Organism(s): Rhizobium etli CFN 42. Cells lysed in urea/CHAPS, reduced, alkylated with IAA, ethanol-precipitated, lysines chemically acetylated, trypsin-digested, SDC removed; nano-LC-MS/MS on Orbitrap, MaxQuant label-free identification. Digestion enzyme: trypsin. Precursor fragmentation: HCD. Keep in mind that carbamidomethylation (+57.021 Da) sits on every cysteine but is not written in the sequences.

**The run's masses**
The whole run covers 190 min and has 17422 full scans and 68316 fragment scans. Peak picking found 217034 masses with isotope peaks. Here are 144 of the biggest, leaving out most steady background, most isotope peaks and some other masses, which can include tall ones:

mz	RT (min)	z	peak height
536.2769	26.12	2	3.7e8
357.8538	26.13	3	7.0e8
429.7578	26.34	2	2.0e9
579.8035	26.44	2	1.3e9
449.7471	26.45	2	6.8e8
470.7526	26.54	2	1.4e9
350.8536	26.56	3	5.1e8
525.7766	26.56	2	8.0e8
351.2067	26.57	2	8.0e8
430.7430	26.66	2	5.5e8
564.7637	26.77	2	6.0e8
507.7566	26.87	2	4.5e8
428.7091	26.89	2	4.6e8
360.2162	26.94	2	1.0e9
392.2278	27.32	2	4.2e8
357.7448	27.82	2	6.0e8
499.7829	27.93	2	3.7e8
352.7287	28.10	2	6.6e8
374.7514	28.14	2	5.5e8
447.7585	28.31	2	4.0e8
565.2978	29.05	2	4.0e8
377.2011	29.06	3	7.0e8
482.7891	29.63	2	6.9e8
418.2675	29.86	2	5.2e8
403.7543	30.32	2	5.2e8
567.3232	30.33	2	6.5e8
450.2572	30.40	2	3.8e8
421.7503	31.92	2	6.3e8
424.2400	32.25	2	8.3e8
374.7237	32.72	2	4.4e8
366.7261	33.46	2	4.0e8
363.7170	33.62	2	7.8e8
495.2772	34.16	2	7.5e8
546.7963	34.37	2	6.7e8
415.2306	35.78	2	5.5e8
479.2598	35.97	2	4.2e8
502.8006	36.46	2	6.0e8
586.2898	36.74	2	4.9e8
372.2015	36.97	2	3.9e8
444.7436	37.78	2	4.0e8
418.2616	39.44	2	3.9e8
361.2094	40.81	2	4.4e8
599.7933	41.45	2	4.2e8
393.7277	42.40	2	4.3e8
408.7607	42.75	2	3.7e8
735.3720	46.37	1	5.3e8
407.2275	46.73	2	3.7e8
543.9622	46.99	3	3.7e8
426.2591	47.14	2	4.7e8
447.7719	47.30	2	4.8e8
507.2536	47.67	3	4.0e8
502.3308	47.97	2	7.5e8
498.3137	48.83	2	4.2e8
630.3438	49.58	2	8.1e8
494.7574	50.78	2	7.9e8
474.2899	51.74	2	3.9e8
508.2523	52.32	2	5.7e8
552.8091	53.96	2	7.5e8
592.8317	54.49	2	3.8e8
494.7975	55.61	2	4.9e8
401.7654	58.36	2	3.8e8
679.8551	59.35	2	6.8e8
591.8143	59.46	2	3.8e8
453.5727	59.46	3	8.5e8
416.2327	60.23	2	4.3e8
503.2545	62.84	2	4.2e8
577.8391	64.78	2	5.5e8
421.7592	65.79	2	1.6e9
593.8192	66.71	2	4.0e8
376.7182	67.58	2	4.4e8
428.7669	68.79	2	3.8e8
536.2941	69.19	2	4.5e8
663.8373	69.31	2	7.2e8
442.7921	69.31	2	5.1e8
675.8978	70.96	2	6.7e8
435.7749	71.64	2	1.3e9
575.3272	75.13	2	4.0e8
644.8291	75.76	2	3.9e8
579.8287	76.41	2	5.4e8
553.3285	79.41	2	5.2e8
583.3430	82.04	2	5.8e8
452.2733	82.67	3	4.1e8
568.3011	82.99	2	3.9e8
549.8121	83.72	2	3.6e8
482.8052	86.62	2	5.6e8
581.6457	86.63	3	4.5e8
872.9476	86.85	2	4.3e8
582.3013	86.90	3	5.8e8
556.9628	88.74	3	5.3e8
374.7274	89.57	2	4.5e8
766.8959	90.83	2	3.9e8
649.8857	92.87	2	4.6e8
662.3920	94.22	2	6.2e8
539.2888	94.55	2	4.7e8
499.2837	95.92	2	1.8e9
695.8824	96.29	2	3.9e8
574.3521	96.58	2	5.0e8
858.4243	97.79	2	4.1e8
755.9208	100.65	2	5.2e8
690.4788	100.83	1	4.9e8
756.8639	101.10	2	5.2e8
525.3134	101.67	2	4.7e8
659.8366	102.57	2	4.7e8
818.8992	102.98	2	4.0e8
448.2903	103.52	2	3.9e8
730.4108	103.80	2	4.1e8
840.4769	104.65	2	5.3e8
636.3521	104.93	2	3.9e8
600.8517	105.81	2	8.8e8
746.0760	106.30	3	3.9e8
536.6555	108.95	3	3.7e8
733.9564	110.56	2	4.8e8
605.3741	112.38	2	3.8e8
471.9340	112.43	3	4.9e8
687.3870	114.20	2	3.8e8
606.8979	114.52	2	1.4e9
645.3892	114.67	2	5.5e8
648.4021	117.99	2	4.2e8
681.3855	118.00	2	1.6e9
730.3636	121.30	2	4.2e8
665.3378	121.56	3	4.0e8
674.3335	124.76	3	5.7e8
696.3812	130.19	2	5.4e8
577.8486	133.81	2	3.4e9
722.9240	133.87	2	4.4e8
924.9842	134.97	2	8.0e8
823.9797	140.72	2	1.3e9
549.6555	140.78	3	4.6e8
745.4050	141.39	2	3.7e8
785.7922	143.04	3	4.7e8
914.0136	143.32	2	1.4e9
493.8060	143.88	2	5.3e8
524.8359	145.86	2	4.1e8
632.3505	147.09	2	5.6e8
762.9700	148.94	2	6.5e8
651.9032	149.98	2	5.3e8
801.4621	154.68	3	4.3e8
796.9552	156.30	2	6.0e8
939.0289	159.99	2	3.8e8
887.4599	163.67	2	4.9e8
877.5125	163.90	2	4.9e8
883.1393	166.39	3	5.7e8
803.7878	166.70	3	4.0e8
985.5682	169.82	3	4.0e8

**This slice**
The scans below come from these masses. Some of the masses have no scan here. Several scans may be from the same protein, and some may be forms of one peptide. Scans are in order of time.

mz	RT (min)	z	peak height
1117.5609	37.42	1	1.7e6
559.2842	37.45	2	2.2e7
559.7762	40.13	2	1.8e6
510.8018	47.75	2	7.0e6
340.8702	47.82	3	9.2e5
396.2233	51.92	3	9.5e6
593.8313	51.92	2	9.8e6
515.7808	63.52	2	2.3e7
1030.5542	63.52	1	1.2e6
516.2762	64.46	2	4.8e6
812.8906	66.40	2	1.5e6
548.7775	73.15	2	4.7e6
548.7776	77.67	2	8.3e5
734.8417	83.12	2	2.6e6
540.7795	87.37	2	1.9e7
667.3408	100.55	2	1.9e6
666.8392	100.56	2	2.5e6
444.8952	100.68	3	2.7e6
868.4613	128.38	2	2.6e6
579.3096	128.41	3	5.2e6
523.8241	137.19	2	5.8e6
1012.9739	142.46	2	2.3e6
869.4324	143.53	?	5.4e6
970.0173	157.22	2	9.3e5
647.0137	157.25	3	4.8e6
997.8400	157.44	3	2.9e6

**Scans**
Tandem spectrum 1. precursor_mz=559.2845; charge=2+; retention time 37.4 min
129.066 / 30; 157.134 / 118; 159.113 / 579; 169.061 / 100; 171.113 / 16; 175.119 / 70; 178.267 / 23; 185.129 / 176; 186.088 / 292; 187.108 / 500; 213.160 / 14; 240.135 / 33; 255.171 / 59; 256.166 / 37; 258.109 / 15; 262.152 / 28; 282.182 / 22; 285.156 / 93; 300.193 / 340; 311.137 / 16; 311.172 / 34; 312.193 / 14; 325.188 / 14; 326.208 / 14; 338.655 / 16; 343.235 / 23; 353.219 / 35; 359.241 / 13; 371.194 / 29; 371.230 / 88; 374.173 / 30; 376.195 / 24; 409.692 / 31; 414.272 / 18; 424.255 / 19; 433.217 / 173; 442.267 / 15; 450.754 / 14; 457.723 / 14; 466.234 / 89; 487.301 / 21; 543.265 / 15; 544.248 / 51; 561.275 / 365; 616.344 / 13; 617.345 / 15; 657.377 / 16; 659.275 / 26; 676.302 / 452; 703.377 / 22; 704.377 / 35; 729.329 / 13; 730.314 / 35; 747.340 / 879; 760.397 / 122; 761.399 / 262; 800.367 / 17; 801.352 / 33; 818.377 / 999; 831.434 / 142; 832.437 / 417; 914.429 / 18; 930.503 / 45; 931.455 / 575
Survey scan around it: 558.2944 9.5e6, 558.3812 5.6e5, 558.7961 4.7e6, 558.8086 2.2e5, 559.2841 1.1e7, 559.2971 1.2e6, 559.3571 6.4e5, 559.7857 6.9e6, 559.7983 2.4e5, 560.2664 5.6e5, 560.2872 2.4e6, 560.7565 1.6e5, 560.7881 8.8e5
Peptide: SVLAADQGNSR - 99%
From: K(+)-insensitive pyrophosphate-energized proton pump (rrpP, Q2KA06)
Ion assignments: 175.119 [y1] | 262.152 [y2] | 376.195 [y3] | 433.217 [y4] | 561.275 [y5] | 676.302 [y6] | 338.655 [y6++] | 747.340 [y7] | 374.173 [y7++] | 818.377 [y8] | 409.692 [y8++] | 931.455 [y9] | 466.234 [y9++] | 187.108 [b2] | 300.193 [b3] | 371.230 [b4] | 442.267 [b5] | 543.265 [y5-H2O] | 544.248 [y5-NH3] | 659.275 [y6-NH3] | 729.329 [y7-H2O] | 730.314 [y7-NH3] | 800.367 [y8-H2O] | 801.352 [y8-NH3] | 914.429 [y9-NH3] | 457.723 [y9-NH3++] | 282.182 [b3-H2O] | 353.219 [b4-H2O] | 424.255 [b5-H2O] | 159.113 [a2] | 343.235 [a4] | 414.272 [a5] | 157.134 [int. LA-CO] | 185.129 [int. LA] | 213.160 [int. VL] | 256.166 [int. LAA] | 258.109 [int. AAD] | 371.194 [int. LAAD]
Probably co-isolated: GQVAGSEQAIR (2+, m/z 558.29): 186.088 [b2] | 285.156 [b3] | 359.241 [y3] | 487.301 [y4] | 616.344 [y5] | 703.377 [y6] | 760.397 [y7] | 831.434 [y8] | 930.503 [y9]

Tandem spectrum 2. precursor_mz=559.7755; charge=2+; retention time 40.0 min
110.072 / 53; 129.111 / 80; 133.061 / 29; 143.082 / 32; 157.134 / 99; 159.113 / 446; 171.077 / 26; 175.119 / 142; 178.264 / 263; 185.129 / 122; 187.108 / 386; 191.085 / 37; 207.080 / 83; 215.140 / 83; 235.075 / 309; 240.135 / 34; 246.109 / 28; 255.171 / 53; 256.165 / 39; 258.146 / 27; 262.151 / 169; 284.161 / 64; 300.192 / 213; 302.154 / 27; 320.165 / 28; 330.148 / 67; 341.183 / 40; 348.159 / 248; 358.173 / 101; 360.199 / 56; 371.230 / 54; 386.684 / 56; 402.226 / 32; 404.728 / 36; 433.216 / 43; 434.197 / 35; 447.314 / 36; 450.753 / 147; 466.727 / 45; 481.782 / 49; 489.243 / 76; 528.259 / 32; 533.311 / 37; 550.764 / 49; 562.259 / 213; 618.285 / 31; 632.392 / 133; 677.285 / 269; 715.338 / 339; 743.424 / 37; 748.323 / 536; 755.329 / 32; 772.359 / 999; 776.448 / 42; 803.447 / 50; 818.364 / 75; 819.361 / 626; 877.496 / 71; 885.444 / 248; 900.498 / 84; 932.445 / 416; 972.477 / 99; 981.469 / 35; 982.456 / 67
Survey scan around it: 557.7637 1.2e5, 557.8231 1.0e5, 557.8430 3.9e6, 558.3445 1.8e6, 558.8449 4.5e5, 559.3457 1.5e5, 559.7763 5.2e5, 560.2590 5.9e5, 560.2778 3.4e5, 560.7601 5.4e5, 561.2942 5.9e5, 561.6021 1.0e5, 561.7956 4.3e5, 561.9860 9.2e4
Relative to scan 1, this peptide measures about 0.98 Da heavier. The peaks in common include that scan's b2, b3, b4, y1, y2 and y4. Moved by the same mass: scan 1's y5 to 562.259, y6 to 677.285, y7 to 748.323, y8 to 819.361, y9 to 932.445.
Peptide: SVLAADQ(+0.98)GNSR - 80% / SVLAADQGN(+0.98)SR - 20%
From: K(+)-insensitive pyrophosphate-energized proton pump (rrpP, Q2KA06)
Ion assignments, taking the likeliest candidate: 175.119 [y1] | 262.151 [y2] | 433.216 [y4] | 562.259 [y5] | 677.285 [y6] | 748.323 [y7] | 819.361 [y8] | 932.445 [y9] | 466.727 [y9++] | 187.108 [b2] | 300.192 [b3] | 371.230 [b4] | 159.113 [a2] | 143.082 [int. AA] | 157.134 [int. LA-CO] | 185.129 [int. LA] | 256.165 [int. LAA]

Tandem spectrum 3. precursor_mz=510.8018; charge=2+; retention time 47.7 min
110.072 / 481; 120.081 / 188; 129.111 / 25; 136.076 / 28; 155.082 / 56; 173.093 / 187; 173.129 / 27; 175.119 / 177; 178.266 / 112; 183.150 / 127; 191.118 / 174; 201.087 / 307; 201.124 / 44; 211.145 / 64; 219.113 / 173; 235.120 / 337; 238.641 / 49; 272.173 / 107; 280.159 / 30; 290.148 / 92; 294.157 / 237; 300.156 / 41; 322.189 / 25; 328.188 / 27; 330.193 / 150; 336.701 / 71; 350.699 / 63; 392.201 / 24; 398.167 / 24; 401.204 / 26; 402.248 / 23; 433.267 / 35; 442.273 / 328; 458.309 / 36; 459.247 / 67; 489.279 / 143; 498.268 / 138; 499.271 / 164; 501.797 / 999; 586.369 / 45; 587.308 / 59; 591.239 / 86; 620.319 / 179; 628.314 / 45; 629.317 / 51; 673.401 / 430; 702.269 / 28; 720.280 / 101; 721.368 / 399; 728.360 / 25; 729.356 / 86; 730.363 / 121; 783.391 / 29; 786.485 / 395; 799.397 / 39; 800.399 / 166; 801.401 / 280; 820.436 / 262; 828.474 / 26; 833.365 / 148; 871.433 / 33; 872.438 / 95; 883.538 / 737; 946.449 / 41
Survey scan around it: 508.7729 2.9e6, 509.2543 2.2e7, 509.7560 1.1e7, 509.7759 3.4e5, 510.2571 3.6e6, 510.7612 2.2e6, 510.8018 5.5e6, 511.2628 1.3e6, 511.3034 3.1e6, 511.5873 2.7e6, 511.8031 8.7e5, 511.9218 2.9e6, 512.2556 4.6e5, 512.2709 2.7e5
Peptide: HPLSQALVR - 99%
From: Cation transport ATPase protein (fixIf, Q2JYE6)
Ion assignments: 175.119 [y1] | 458.309 [y4] | 586.369 [y5] | 673.401 [y6] | 786.485 [y7] | 883.538 [y8] | 442.273 [y8++] | 235.120 [b2] | 433.267 [y8-H2O++] | 330.193 [b3-H2O] | 828.474 [b8-H2O] | 501.797 [prec-H2O++] | 173.129 [int. LS-CO] | 183.150 [int. PL-CO] | 201.124 [int. LS] | 211.145 [int. PL] | 110.072 [Imm-H]

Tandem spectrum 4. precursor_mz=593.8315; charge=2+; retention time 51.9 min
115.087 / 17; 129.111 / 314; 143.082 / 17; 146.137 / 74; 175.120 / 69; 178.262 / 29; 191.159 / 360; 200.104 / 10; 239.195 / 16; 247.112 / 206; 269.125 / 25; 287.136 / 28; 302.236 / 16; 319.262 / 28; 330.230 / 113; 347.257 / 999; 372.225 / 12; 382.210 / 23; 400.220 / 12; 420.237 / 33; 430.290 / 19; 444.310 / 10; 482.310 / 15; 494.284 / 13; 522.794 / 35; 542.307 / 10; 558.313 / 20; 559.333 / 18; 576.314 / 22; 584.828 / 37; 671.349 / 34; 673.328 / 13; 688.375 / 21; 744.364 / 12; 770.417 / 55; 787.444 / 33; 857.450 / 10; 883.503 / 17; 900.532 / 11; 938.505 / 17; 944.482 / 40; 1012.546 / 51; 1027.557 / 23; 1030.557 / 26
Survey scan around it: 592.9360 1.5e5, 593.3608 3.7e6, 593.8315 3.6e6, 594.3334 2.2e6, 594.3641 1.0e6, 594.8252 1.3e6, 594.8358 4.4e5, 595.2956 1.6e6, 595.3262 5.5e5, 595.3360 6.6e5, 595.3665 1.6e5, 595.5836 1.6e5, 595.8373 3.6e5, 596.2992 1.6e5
Peptide: AAGSIVEEVRR - 99%
From: K(+)-insensitive pyrophosphate-energized proton pump (rrpP, Q2KA06)
Ion assignments: 175.120 [y1] | 430.290 [y3] | 559.333 [y4] | 688.375 [y5] | 787.444 [y6] | 900.532 [y7] | 494.284 [y8++] | 522.794 [y9++] | 558.313 [y10++] | 143.082 [b2] | 200.104 [b3] | 287.136 [b4] | 400.220 [b5] | 1012.546 [b10] | 542.307 [y4-NH3] | 671.349 [y5-NH3] | 770.417 [y6-NH3] | 883.503 [y7-NH3] | 1027.557 [y9-NH3] | 269.125 [b4-H2O] | 382.210 [b5-H2O] | 115.087 [a2] | 372.225 [a5] | 584.828 [prec-H2O++]

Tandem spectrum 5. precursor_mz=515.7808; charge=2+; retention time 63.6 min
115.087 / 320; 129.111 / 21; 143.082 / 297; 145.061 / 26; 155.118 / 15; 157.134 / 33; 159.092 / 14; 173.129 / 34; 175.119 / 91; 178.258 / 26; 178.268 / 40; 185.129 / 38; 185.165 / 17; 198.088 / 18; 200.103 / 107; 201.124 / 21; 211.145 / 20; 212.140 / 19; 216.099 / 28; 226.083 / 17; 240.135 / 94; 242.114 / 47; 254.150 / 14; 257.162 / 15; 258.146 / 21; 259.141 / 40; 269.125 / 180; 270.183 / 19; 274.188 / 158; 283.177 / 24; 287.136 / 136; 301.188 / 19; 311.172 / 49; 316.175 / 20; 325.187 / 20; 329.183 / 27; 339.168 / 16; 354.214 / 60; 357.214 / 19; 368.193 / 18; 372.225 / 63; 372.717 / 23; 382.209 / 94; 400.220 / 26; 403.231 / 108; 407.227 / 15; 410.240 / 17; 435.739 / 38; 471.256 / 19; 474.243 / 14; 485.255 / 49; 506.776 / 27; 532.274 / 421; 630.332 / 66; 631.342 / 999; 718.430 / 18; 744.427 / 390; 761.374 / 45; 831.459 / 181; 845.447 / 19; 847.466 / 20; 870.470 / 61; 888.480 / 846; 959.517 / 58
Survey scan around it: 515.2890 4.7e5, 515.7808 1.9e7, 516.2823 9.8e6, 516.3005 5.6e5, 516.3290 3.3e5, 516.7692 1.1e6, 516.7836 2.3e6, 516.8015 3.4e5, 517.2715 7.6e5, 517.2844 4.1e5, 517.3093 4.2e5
Against scan 4, this peptide measures about 156.10 Da lighter. Recurring here: scan 4's b2, b3, b4, b5 and y1. Moved by the same mass: that scan's y3 to 274.188 (y2 here), y4 to 403.231 (y3 here), y5 to 532.274 (y4 here), y6 to 631.342 (y5 here), y7 to 744.427 (y6 here).
Peptide: AAGSIVEEVR - 99%
From: K(+)-insensitive pyrophosphate-energized proton pump (rrpP, Q2KA06)
Ion assignments: 175.119 [y1] | 274.188 [y2] | 403.231 [y3] | 532.274 [y4] | 631.342 [y5] | 316.175 [y5++] | 744.427 [y6] | 372.717 [y6++] | 831.459 [y7] | 888.480 [y8] | 959.517 [y9] | 143.082 [b2] | 200.103 [b3] | 287.136 [b4] | 400.220 [b5] | 257.162 [y2-NH3] | 407.227 [y7-H2O++] | 870.470 [y8-H2O] | 435.739 [y8-H2O++] | 471.256 [y9-H2O++] | 269.125 [b4-H2O] | 382.209 [b5-H2O] | 115.087 [a2] | 259.141 [a4] | 372.225 [a5] | 506.776 [prec-H2O++] | 145.061 [int. GS] | 173.129 [int. SI-CO] | 198.088 [int. AGS-H2O] | 201.124 [int. SI] | 216.099 [int. AGS] | 240.135 [int. GSI-H2O] | 258.146 [int. GSI] | 329.183 [int. AGSI] | 357.214 [int. GSIV]

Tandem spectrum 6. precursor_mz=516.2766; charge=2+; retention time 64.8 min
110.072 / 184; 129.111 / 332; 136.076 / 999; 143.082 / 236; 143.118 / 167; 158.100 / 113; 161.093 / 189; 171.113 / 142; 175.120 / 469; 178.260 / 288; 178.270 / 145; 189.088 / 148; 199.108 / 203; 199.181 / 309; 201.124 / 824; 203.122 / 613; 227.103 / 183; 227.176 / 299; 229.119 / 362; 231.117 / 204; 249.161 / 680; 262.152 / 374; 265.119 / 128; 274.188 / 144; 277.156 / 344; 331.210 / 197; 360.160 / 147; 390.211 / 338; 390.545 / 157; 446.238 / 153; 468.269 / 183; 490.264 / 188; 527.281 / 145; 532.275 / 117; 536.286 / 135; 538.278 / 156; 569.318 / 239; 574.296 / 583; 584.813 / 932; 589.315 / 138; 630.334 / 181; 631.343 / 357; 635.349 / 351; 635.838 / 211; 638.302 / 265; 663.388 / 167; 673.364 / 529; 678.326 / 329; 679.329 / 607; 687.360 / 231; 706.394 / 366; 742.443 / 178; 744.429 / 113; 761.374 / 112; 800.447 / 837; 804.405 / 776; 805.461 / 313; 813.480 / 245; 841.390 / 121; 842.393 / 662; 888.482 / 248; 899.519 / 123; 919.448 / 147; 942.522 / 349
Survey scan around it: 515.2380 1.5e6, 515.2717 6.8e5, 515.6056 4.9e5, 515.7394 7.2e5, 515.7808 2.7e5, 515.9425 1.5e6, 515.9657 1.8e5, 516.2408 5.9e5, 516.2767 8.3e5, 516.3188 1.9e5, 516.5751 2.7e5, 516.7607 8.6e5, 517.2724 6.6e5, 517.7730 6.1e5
Peptide: AAGSIVEEVR with an M+1 precursor - 80% / other - 20%
From: K(+)-insensitive pyrophosphate-energized proton pump (rrpP, Q2KA06), if the peptide is right
Ion assignments: 175.120 [y1] | 274.188 [y2] | 532.275 [y4] | 631.343 [y5] | 744.429 [y6] | 888.482 [y8] | 143.082 [b2]

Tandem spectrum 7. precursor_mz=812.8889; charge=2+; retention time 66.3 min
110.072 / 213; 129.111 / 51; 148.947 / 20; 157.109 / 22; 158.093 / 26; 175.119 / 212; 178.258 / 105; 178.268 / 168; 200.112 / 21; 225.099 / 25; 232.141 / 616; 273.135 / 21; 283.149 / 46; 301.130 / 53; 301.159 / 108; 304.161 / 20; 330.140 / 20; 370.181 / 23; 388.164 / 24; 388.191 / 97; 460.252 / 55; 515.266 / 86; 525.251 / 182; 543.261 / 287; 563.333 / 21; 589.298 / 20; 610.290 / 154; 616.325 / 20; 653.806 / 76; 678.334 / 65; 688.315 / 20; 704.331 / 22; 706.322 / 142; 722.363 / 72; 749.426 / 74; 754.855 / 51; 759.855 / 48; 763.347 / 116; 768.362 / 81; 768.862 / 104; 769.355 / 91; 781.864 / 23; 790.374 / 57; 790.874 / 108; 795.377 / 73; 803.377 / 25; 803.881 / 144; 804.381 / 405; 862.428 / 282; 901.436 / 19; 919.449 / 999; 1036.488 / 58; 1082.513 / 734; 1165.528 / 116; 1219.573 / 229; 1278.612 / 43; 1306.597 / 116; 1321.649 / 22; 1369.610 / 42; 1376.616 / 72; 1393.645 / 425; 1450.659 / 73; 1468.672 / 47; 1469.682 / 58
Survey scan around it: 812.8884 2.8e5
Peptide: RVSCIYQEEIDGR - 99%
From: Cation transport ATPase protein (fixIf, Q2JYE6)
Ion assignments: 175.119 [y1] | 232.141 [y2] | 460.252 [y4] | 589.298 [y5] | 1369.610 [y11] | 1468.672 [y12] | 616.325 [b5] | 1036.488 [b8] | 1165.528 [b9] | 1278.612 [b10] | 1393.645 [b11] | 1450.659 [b12] | 157.109 [y1-H2O] | 158.093 [y1-NH3] | 330.140 [y3-NH3] | 1376.616 [b11-NH3] | 688.315 [b11-H2O++] | 803.881 [prec-H2O++] | 804.381 [prec-NH3++] | 1469.682 [y12 13C]

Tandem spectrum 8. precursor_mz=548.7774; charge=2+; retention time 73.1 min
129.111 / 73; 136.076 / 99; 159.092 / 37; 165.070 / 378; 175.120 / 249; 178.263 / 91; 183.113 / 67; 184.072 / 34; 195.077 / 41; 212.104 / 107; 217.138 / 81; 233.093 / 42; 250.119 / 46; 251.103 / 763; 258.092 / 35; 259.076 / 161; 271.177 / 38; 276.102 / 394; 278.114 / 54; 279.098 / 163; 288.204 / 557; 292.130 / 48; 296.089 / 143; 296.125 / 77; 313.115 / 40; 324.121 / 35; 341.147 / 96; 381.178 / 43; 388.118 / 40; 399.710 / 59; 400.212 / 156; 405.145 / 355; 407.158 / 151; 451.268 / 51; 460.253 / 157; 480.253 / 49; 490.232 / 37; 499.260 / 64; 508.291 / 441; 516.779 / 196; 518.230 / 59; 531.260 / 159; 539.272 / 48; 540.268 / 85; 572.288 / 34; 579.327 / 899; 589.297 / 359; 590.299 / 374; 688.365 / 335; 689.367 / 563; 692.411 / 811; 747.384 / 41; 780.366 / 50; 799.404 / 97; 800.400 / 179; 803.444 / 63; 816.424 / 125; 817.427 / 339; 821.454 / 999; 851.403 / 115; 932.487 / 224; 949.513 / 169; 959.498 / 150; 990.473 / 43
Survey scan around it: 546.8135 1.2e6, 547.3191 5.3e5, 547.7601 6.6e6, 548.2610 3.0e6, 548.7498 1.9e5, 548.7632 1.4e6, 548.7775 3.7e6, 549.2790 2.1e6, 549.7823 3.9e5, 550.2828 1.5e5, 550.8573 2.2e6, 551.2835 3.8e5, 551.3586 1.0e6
Peptide: M(+15.99)QEIAGYIR - 99%
From: K(+)-insensitive pyrophosphate-energized proton pump (rrpP, Q2KA06)
Ion assignments: 175.120 [y1] | 288.204 [y2] | 451.268 [y3] | 508.291 [y4] | 579.327 [y5] | 692.411 [y6] | 821.454 [y7] | 949.513 [y8] | 276.102 [b2] | 405.145 [b3] | 518.230 [b4] | 271.177 [y2-NH3] | 803.444 [y7-H2O] | 932.487 [y8-NH3] | 212.104 [b2-CH4SO] | 258.092 [b2-H2O] | 259.076 [b2-NH3] | 341.147 [b3-CH4SO] | 388.118 [b3-NH3] | 490.232 [a4] | 516.779 [prec-CH4SO++] | 540.268 [prec-NH3++] | 292.130 [int. AGY] | 136.076 [Imm-Y]
Probably co-isolated: DYQVEGDLR (2+, m/z 547.76): 279.098 [b2] | 407.158 [b3] | 460.253 [y4] | 589.297 [y5] | 688.365 [y6] | 816.424 [y7]

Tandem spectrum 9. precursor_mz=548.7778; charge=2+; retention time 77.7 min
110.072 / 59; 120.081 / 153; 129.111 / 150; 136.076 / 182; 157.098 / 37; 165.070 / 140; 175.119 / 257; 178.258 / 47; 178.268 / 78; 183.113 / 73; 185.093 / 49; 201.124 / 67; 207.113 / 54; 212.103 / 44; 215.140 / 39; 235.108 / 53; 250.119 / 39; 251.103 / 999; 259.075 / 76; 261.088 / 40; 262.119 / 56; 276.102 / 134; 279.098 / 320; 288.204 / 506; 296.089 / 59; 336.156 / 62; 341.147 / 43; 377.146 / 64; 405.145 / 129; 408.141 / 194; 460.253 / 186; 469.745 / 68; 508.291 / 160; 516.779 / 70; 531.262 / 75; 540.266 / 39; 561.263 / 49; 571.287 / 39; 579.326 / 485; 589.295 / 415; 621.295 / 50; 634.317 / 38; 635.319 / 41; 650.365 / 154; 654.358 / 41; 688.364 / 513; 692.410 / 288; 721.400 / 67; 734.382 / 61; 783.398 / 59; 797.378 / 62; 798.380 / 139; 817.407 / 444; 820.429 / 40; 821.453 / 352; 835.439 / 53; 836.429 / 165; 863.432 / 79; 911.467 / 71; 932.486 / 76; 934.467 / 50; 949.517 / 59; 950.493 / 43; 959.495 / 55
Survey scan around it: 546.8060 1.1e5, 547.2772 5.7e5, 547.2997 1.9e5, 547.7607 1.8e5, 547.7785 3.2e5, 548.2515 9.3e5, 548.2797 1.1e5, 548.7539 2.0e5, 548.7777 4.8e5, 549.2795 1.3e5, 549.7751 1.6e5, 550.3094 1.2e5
Same precursor as scan 8, but 5 min later. Recurring here: that scan's b3, y1, y2, y4, y5, y6, y7 and y8.
Peptide: M(+15.99)QEIAGYIR - 99%
From: K(+)-insensitive pyrophosphate-energized proton pump (rrpP, Q2KA06)
Ion assignments: 175.119 [y1] | 288.204 [y2] | 508.291 [y4] | 579.326 [y5] | 692.410 [y6] | 821.453 [y7] | 949.517 [y8] | 276.102 [b2] | 405.145 [b3] | 932.486 [y8-NH3] | 212.103 [b2-CH4SO] | 259.075 [b2-NH3] | 341.147 [b3-CH4SO] | 377.146 [a3] | 516.779 [prec-CH4SO++] | 540.266 [prec-NH3++] | 136.076 [Imm-Y]

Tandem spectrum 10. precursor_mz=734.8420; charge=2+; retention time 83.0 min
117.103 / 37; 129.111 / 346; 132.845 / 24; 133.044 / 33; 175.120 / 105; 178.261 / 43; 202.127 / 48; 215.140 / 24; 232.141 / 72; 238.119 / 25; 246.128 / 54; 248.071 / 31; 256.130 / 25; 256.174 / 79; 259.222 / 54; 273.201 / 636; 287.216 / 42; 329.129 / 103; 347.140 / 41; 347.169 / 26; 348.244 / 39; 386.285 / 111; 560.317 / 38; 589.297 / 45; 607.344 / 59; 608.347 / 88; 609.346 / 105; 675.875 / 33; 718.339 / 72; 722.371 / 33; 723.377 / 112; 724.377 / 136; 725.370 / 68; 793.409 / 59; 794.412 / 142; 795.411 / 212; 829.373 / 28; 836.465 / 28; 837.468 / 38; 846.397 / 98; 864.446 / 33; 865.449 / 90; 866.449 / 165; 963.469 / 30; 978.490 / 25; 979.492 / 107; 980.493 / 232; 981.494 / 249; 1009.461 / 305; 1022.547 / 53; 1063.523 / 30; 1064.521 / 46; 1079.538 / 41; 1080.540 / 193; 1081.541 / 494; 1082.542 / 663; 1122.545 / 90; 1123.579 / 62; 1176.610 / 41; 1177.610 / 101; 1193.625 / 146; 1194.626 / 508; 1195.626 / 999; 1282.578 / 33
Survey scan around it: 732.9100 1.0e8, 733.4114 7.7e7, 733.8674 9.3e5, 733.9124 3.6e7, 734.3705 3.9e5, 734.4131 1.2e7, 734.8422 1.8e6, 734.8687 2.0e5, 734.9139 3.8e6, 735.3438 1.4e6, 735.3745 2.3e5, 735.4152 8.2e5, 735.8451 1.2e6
Compared with scan 7, this peptide measures about 156.09 Da lighter. Shared peaks include that scan's y1, y2 and y5.
Peptide: VSCIYQEEIDGR - 90%
From: Cation transport ATPase protein (fixIf, Q2JYE6)
Ion assignments: 175.120 [y1] | 232.141 [y2] | 347.169 [y3] | 589.297 [y5] | 718.339 [y6] | 846.397 [y7] | 1009.461 [y8] | 1122.545 [y9] | 1282.578 [y10] | 347.140 [b3] | 829.373 [y7-NH3] | 329.129 [b3-H2O] | 133.044 [Imm-C(cam)]

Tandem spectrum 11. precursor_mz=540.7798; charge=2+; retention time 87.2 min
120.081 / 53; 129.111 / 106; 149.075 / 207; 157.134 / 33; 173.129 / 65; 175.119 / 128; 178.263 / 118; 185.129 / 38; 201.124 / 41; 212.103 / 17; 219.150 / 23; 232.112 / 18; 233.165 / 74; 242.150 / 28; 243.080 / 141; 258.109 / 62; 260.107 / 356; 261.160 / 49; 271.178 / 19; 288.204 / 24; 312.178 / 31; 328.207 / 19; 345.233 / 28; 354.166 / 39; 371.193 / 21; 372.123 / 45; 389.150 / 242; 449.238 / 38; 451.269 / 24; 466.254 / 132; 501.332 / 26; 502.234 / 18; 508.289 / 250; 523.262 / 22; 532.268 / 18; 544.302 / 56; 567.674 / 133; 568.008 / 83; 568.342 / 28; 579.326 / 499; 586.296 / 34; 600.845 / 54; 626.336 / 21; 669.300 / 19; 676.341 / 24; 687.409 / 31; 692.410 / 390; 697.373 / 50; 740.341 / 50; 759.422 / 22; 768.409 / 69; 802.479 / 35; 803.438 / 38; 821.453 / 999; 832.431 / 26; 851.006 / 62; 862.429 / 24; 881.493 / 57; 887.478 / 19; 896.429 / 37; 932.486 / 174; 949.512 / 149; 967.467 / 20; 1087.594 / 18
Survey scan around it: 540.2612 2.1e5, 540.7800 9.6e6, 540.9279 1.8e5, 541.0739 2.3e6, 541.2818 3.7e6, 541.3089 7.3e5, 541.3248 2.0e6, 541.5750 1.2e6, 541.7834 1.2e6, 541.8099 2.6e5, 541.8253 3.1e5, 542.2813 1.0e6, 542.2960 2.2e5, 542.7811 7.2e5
Against scan 8, this peptide measures about 16.00 Da lighter. Shared peaks include scan 8's y1, y2, y3, y4, y5, y6, y7 and y8. Moved by the same mass: that scan's b2 to 260.107, b3 to 389.150, b4 to 502.234.
Peptide: MQEIAGYIR - 99%
From: K(+)-insensitive pyrophosphate-energized proton pump (rrpP, Q2KA06)
Ion assignments: 175.119 [y1] | 288.204 [y2] | 451.269 [y3] | 508.289 [y4] | 579.326 [y5] | 692.410 [y6] | 821.453 [y7] | 949.512 [y8] | 260.107 [b2] | 389.150 [b3] | 502.234 [b4] | 271.178 [y2-NH3] | 803.438 [y7-H2O] | 932.486 [y8-NH3] | 466.254 [y8-H2O++] | 243.080 [b2-NH3] | 372.123 [b3-NH3] | 232.112 [a2] | 532.268 [prec-NH3++] | 157.134 [int. IA-CO] | 185.129 [int. IA] | 242.150 [int. IAG] | 258.109 [int. QE] | 371.193 [int. QEI]

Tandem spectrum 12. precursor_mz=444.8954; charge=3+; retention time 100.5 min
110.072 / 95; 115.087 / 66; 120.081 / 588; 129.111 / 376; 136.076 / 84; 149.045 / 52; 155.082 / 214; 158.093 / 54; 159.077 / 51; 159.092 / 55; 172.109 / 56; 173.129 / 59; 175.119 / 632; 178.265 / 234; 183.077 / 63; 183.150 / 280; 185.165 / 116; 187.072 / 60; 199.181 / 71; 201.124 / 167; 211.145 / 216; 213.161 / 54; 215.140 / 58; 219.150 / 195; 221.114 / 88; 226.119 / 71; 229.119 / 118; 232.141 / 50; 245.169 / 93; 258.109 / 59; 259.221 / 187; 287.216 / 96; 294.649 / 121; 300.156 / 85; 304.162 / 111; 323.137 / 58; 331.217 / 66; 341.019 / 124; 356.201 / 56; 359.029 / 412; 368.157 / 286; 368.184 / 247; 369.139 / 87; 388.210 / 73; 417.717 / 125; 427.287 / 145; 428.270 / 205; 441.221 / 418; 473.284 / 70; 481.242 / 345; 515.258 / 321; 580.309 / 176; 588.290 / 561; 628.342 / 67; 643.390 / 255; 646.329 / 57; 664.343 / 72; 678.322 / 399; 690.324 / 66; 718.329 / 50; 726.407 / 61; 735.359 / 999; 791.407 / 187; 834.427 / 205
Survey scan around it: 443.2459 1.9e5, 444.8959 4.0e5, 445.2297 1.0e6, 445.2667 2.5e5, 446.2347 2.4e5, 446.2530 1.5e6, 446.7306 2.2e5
Peptide: QAADLVFFHER - 99%
From: Cation transport ATPase protein (fixIf, Q2JYE6)
Ion assignments: 175.119 [y1] | 304.162 [y2] | 441.221 [y3] | 221.114 [y3++] | 588.290 [y4] | 294.649 [y4++] | 735.359 [y5] | 368.184 [y5++] | 834.427 [y6] | 417.717 [y6++] | 515.258 [b9++] | 158.093 [y1-NH3] | 718.329 [y5-NH3] | 183.077 [b2-NH3] | 368.157 [b4-H2O] | 369.139 [b4-NH3] | 481.242 [b5-H2O] | 580.309 [b6-H2O] | 172.109 [a2] | 159.077 [int. AD-CO] | 185.165 [int. LV-CO] | 187.072 [int. AD] | 201.124 [int. DL-CO] | 213.161 [int. LV] | 229.119 [int. DL] | 258.109 [int. AAD] | 300.156 [int. ADL] | 110.072 [Imm-H] | 120.081 [Imm-F]

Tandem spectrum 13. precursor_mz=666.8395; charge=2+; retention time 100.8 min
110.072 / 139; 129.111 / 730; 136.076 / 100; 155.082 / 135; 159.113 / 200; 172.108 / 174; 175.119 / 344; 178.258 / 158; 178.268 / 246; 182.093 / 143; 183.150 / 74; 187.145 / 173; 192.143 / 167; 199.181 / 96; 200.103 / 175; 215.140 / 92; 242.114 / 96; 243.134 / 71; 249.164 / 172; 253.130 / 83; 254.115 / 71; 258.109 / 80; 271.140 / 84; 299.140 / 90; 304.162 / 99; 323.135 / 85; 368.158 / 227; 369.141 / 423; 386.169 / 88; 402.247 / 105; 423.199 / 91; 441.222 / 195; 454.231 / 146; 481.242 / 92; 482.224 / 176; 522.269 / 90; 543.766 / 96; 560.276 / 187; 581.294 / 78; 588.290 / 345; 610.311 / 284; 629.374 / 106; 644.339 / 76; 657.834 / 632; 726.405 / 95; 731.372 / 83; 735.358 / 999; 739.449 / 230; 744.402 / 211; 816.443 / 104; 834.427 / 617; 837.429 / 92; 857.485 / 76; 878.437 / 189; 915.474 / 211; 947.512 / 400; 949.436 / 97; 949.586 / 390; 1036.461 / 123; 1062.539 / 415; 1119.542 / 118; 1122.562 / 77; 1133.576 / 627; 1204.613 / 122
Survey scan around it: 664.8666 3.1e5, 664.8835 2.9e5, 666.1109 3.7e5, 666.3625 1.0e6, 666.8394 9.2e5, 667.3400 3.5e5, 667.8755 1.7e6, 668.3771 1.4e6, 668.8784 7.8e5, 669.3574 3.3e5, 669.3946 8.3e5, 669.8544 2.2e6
Same neutral mass as scan 12, in a different charge state and at about the same time. Recurring here: scan 12's y1, y2, y3, y4, y5 and y6.
Peptide: QAADLVFFHER - 99%
From: Cation transport ATPase protein (fixIf, Q2JYE6)
Ion assignments: 175.119 [y1] | 304.162 [y2] | 441.222 [y3] | 588.290 [y4] | 735.358 [y5] | 834.427 [y6] | 947.512 [y7] | 1062.539 [y8] | 1133.576 [y9] | 1204.613 [y10] | 200.103 [b2] | 271.140 [b3] | 386.169 [b4] | 182.093 [b2-H2O] | 253.130 [b3-H2O] | 254.115 [b3-NH3] | 368.158 [b4-H2O] | 369.141 [b4-NH3] | 481.242 [b5-H2O] | 482.224 [b5-NH3] | 581.294 [b6-NH3] | 172.108 [a2] | 657.834 [prec-H2O++] | 258.109 [int. AAD] | 110.072 [Imm-H]

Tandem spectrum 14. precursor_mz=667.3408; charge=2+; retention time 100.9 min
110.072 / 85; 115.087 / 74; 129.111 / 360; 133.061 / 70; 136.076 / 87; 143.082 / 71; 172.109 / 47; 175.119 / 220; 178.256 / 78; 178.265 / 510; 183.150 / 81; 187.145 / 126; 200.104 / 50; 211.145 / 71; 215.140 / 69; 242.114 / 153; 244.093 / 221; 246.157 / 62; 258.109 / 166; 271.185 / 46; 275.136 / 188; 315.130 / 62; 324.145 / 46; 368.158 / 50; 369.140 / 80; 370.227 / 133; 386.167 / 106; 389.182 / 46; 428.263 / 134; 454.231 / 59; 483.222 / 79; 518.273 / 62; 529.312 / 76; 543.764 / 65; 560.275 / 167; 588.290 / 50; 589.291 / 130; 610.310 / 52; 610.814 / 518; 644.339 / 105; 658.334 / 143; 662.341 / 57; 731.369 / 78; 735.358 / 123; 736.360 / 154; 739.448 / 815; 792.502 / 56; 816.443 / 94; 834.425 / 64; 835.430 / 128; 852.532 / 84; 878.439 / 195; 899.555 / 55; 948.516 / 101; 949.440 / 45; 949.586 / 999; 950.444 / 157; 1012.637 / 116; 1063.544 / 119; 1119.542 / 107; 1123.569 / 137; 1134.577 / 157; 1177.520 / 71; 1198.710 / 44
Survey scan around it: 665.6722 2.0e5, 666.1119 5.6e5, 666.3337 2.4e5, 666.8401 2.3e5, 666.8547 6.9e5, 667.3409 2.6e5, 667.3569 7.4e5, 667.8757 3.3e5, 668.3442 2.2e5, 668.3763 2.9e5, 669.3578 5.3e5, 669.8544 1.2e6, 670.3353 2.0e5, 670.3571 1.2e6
Peptide: QAADLVFFHER with an M+1 precursor - 90%
From: Cation transport ATPase protein (fixIf, Q2JYE6)
Ion assignments: 175.119 [y1] | 588.290 [y4] | 735.358 [y5] | 834.425 [y6] | 200.104 [b2] | 386.167 [b4] | 368.158 [b4-H2O] | 369.140 [b4-NH3] | 172.109 [a2] | 110.072 [Imm-H] | 589.291 [y4 13C] | 736.360 [y5 13C] | 835.430 [y6 13C]

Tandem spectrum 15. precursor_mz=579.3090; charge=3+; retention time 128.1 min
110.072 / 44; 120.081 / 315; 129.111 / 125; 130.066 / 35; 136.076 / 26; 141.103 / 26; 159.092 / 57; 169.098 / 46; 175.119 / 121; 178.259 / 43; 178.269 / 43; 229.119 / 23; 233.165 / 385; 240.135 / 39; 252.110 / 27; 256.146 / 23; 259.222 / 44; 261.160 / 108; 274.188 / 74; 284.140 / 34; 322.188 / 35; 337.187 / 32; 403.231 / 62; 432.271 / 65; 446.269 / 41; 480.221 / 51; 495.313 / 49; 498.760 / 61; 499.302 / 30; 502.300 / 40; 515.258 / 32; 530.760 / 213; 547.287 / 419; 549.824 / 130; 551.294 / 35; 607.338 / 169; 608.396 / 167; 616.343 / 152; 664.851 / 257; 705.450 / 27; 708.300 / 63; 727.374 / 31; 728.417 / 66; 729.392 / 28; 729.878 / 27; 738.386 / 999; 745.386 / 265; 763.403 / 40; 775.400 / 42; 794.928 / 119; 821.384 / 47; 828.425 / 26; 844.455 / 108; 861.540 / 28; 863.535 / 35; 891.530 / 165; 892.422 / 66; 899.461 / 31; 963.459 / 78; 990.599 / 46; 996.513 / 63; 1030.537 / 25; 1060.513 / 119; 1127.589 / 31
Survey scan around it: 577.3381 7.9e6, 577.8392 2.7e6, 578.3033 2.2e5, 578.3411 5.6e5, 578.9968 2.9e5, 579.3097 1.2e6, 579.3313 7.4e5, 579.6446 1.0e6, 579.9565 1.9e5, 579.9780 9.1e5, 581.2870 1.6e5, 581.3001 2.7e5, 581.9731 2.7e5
Peptide: FLFDDTLRPGAASAVR - 99%
From: Cation transport ATPase protein (fixIf, Q2JYE6)
Ion assignments: 175.119 [y1] | 274.188 [y2] | 499.302 [y10++] | 549.824 [y11++] | 607.338 [y12++] | 664.851 [y13++] | 738.386 [y14++] | 794.928 [y15++] | 261.160 [b2] | 729.878 [y14-NH3++] | 233.165 [a2] | 120.081 [Imm-F]

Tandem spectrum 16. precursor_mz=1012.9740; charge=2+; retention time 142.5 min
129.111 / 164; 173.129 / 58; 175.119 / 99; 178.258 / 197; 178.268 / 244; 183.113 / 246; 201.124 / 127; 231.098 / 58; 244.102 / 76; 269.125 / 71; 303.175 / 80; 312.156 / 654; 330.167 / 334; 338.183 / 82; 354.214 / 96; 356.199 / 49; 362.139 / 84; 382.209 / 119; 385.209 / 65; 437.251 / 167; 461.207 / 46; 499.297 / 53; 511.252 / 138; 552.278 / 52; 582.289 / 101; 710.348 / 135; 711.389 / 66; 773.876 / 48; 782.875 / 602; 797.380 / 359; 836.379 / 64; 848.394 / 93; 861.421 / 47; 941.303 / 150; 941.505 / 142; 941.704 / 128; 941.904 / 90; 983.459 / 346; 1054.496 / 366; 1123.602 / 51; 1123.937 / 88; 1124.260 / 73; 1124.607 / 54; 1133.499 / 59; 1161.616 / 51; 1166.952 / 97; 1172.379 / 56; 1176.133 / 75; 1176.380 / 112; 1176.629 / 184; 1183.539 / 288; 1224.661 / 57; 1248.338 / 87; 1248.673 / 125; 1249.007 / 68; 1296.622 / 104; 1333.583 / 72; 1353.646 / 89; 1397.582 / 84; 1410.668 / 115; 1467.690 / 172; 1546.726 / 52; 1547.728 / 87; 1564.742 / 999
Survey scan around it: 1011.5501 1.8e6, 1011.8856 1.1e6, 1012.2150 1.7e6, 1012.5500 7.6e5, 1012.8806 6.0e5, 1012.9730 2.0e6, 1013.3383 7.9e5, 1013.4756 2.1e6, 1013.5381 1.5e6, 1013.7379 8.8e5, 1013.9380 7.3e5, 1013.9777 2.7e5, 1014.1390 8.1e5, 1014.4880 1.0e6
Peptide: VTEMPGGGLEAWSGTDVYR - 99%
From: Cation transport ATPase protein (fixIf, Q2JYE6)
Ion assignments: 175.119 [y1] | 338.183 [y2] | 437.251 [y3] | 552.278 [y4] | 710.348 [y6] | 797.380 [y7] | 983.459 [y8] | 1054.496 [y9] | 1183.539 [y10] | 1296.622 [y11] | 1353.646 [y12] | 1410.668 [y13] | 1467.690 [y14] | 1564.742 [y15] | 782.875 [y15++] | 848.394 [y16++] | 201.124 [b2] | 330.167 [b3] | 461.207 [b4] | 1546.726 [y15-H2O] | 1547.728 [y15-NH3] | 773.876 [y15-H2O++] | 183.113 [b2-H2O] | 312.156 [b3-H2O] | 173.129 [a2] | 231.098 [int. TE] | 269.125 [int. PGGG] | 362.139 [int. TEM] | 382.209 [int. PGGGL] | 511.252 [int. PGGGLE]

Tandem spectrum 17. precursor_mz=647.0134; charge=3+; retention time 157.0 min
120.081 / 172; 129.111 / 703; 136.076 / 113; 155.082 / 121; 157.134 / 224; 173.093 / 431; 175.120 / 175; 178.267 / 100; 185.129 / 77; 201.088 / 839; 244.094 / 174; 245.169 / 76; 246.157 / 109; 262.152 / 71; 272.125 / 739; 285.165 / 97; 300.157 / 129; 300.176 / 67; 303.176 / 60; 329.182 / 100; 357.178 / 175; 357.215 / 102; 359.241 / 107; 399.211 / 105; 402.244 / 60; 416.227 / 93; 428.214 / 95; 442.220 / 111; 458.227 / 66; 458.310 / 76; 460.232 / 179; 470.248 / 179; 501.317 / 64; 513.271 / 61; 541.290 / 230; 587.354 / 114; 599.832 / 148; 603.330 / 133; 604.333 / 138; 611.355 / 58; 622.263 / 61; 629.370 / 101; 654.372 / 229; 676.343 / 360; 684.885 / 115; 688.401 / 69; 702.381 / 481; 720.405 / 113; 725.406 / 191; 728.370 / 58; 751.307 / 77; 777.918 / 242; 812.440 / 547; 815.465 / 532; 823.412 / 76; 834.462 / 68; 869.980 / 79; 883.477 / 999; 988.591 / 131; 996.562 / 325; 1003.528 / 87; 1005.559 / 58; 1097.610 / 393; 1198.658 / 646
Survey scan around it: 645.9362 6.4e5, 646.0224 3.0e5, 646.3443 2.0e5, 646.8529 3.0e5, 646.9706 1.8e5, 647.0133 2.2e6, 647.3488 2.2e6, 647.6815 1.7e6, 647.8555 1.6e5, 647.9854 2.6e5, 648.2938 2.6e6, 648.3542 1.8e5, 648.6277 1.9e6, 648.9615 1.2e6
Peptide: AEAIDAGITTIASALAAHSR - 99%
From: Cation transport ATPase protein (fixIf, Q2JYE6)
Ion assignments: 175.120 [y1] | 262.152 [y2] | 399.211 [y3] | 470.248 [y4] | 541.290 [y5] | 654.372 [y6] | 725.406 [y7] | 812.440 [y8] | 883.477 [y9] | 996.562 [y10] | 1097.610 [y11] | 1198.658 [y12] | 599.832 [y12++] | 684.885 [y14++] | 720.405 [y15++] | 777.918 [y16++] | 834.462 [y17++] | 869.980 [y18++] | 201.088 [b2] | 272.125 [b3] | 173.093 [a2] | 157.134 [int. AI-CO] | 185.129 [int. AI] | 244.094 [int. DAG] | 300.157 [int. AID] | 357.178 [int. IDAG]

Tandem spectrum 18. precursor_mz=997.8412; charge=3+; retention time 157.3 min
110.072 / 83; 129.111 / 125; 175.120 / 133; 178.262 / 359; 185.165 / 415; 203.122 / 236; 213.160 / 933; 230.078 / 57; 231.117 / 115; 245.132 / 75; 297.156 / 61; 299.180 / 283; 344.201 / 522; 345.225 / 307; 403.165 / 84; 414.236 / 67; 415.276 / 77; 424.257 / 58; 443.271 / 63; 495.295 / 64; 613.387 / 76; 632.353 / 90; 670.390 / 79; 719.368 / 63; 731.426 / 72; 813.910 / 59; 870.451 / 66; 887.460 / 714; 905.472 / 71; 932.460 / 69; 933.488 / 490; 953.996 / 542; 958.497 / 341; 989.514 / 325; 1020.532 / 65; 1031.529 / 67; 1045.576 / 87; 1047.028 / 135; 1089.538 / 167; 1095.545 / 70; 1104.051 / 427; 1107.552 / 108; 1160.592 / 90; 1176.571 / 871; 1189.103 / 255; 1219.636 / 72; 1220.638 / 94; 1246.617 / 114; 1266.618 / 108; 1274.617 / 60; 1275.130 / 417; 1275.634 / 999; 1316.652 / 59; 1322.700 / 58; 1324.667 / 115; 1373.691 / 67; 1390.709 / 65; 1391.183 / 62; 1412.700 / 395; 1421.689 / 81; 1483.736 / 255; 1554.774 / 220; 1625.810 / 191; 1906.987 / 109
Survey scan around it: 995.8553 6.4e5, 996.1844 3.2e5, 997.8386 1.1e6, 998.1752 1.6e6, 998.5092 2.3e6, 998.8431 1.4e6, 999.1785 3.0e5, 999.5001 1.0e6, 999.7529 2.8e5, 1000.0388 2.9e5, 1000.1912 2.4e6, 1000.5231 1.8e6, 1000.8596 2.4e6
Peptide: VLMVGDGINDAPALAAAHVSMAPATASDIGR - 99%
From: Cation transport ATPase protein (fixIf, Q2JYE6)
Ion assignments: 175.120 [y1] | 345.225 [y3] | 719.368 [y7] | 887.460 [y9] | 958.497 [y10] | 1089.538 [y11] | 1176.571 [y12] | 1275.634 [y13] | 1412.700 [y14] | 1483.736 [y15] | 1554.774 [y16] | 1625.810 [y17] | 905.472 [y19++] | 1906.987 [y20] | 953.996 [y20++] | 989.514 [y21++] | 1047.028 [y22++] | 1104.051 [y23++] | 1160.592 [y24++] | 1189.103 [y25++] | 1246.617 [y26++] | 1275.130 [y27++] | 1324.667 [y28++] | 213.160 [b2] | 344.201 [b3] | 443.271 [b4] | 1095.545 [y23-NH3++] | 185.165 [a2] | 415.276 [a4] | 203.122 [int. MV-CO] | 230.078 [int. ND] | 231.117 [int. MV] | 245.132 [int. LM] | 403.165 [int. MVGD] | 424.257 [int. PALAA] | 495.295 [int. PALAAA] | 110.072 [Imm-H]

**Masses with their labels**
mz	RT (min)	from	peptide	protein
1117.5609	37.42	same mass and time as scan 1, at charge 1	SVLAADQGNSR	rrpP
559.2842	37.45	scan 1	SVLAADQGNSR	rrpP
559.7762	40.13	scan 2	SVLAADQ(+0.98)GNSR (site uncertain)	rrpP
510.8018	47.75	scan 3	HPLSQALVR	fixIf
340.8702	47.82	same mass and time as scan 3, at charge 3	HPLSQALVR	fixIf
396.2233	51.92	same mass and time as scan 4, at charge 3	AAGSIVEEVRR	rrpP
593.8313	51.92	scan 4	AAGSIVEEVRR	rrpP
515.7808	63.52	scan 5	AAGSIVEEVR	rrpP
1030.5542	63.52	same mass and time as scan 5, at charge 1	AAGSIVEEVR	rrpP
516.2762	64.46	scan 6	AAGSIVEEVR with an M+1 precursor (uncertain)	rrpP, if the peptide is right
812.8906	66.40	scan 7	RVSCIYQEEIDGR	fixIf
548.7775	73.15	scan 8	M(+15.99)QEIAGYIR	rrpP
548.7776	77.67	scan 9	M(+15.99)QEIAGYIR	rrpP
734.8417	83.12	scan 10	VSCIYQEEIDGR	fixIf
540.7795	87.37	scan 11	MQEIAGYIR	rrpP
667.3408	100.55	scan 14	QAADLVFFHER with an M+1 precursor	fixIf
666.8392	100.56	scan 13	QAADLVFFHER	fixIf
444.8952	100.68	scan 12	QAADLVFFHER	fixIf
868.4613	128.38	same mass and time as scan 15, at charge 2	FLFDDTLRPGAASAVR	fixIf
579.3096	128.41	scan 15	FLFDDTLRPGAASAVR	fixIf
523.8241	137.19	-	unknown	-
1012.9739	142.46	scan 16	VTEMPGGGLEAWSGTDVYR	fixIf
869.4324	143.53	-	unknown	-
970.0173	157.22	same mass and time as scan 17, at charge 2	AEAIDAGITTIASALAAHSR	fixIf
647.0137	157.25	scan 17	AEAIDAGITTIASALAAHSR	fixIf
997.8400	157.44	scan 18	VLMVGDGINDAPALAAAHVSMAPATASDIGR	fixIf

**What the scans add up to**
- Scans 1, 2, 4, 5, 8, 9 and 11: 4 peptides of K(+)-insensitive pyrophosphate-energized proton pump (rrpP, Q2KA06). These scans cover residues 24-43 and 546-556 of its 712 residues. Scan 6 may belong here too.
- Scans 3, 7, 10, 12, 13, 14, 15, 16, 17 and 18: 8 peptides of Cation transport ATPase protein (fixIf, Q2JYE6). These scans cover residues 75-87, 468-496, 509-527, 562-577 and 632-673 of its 761 residues.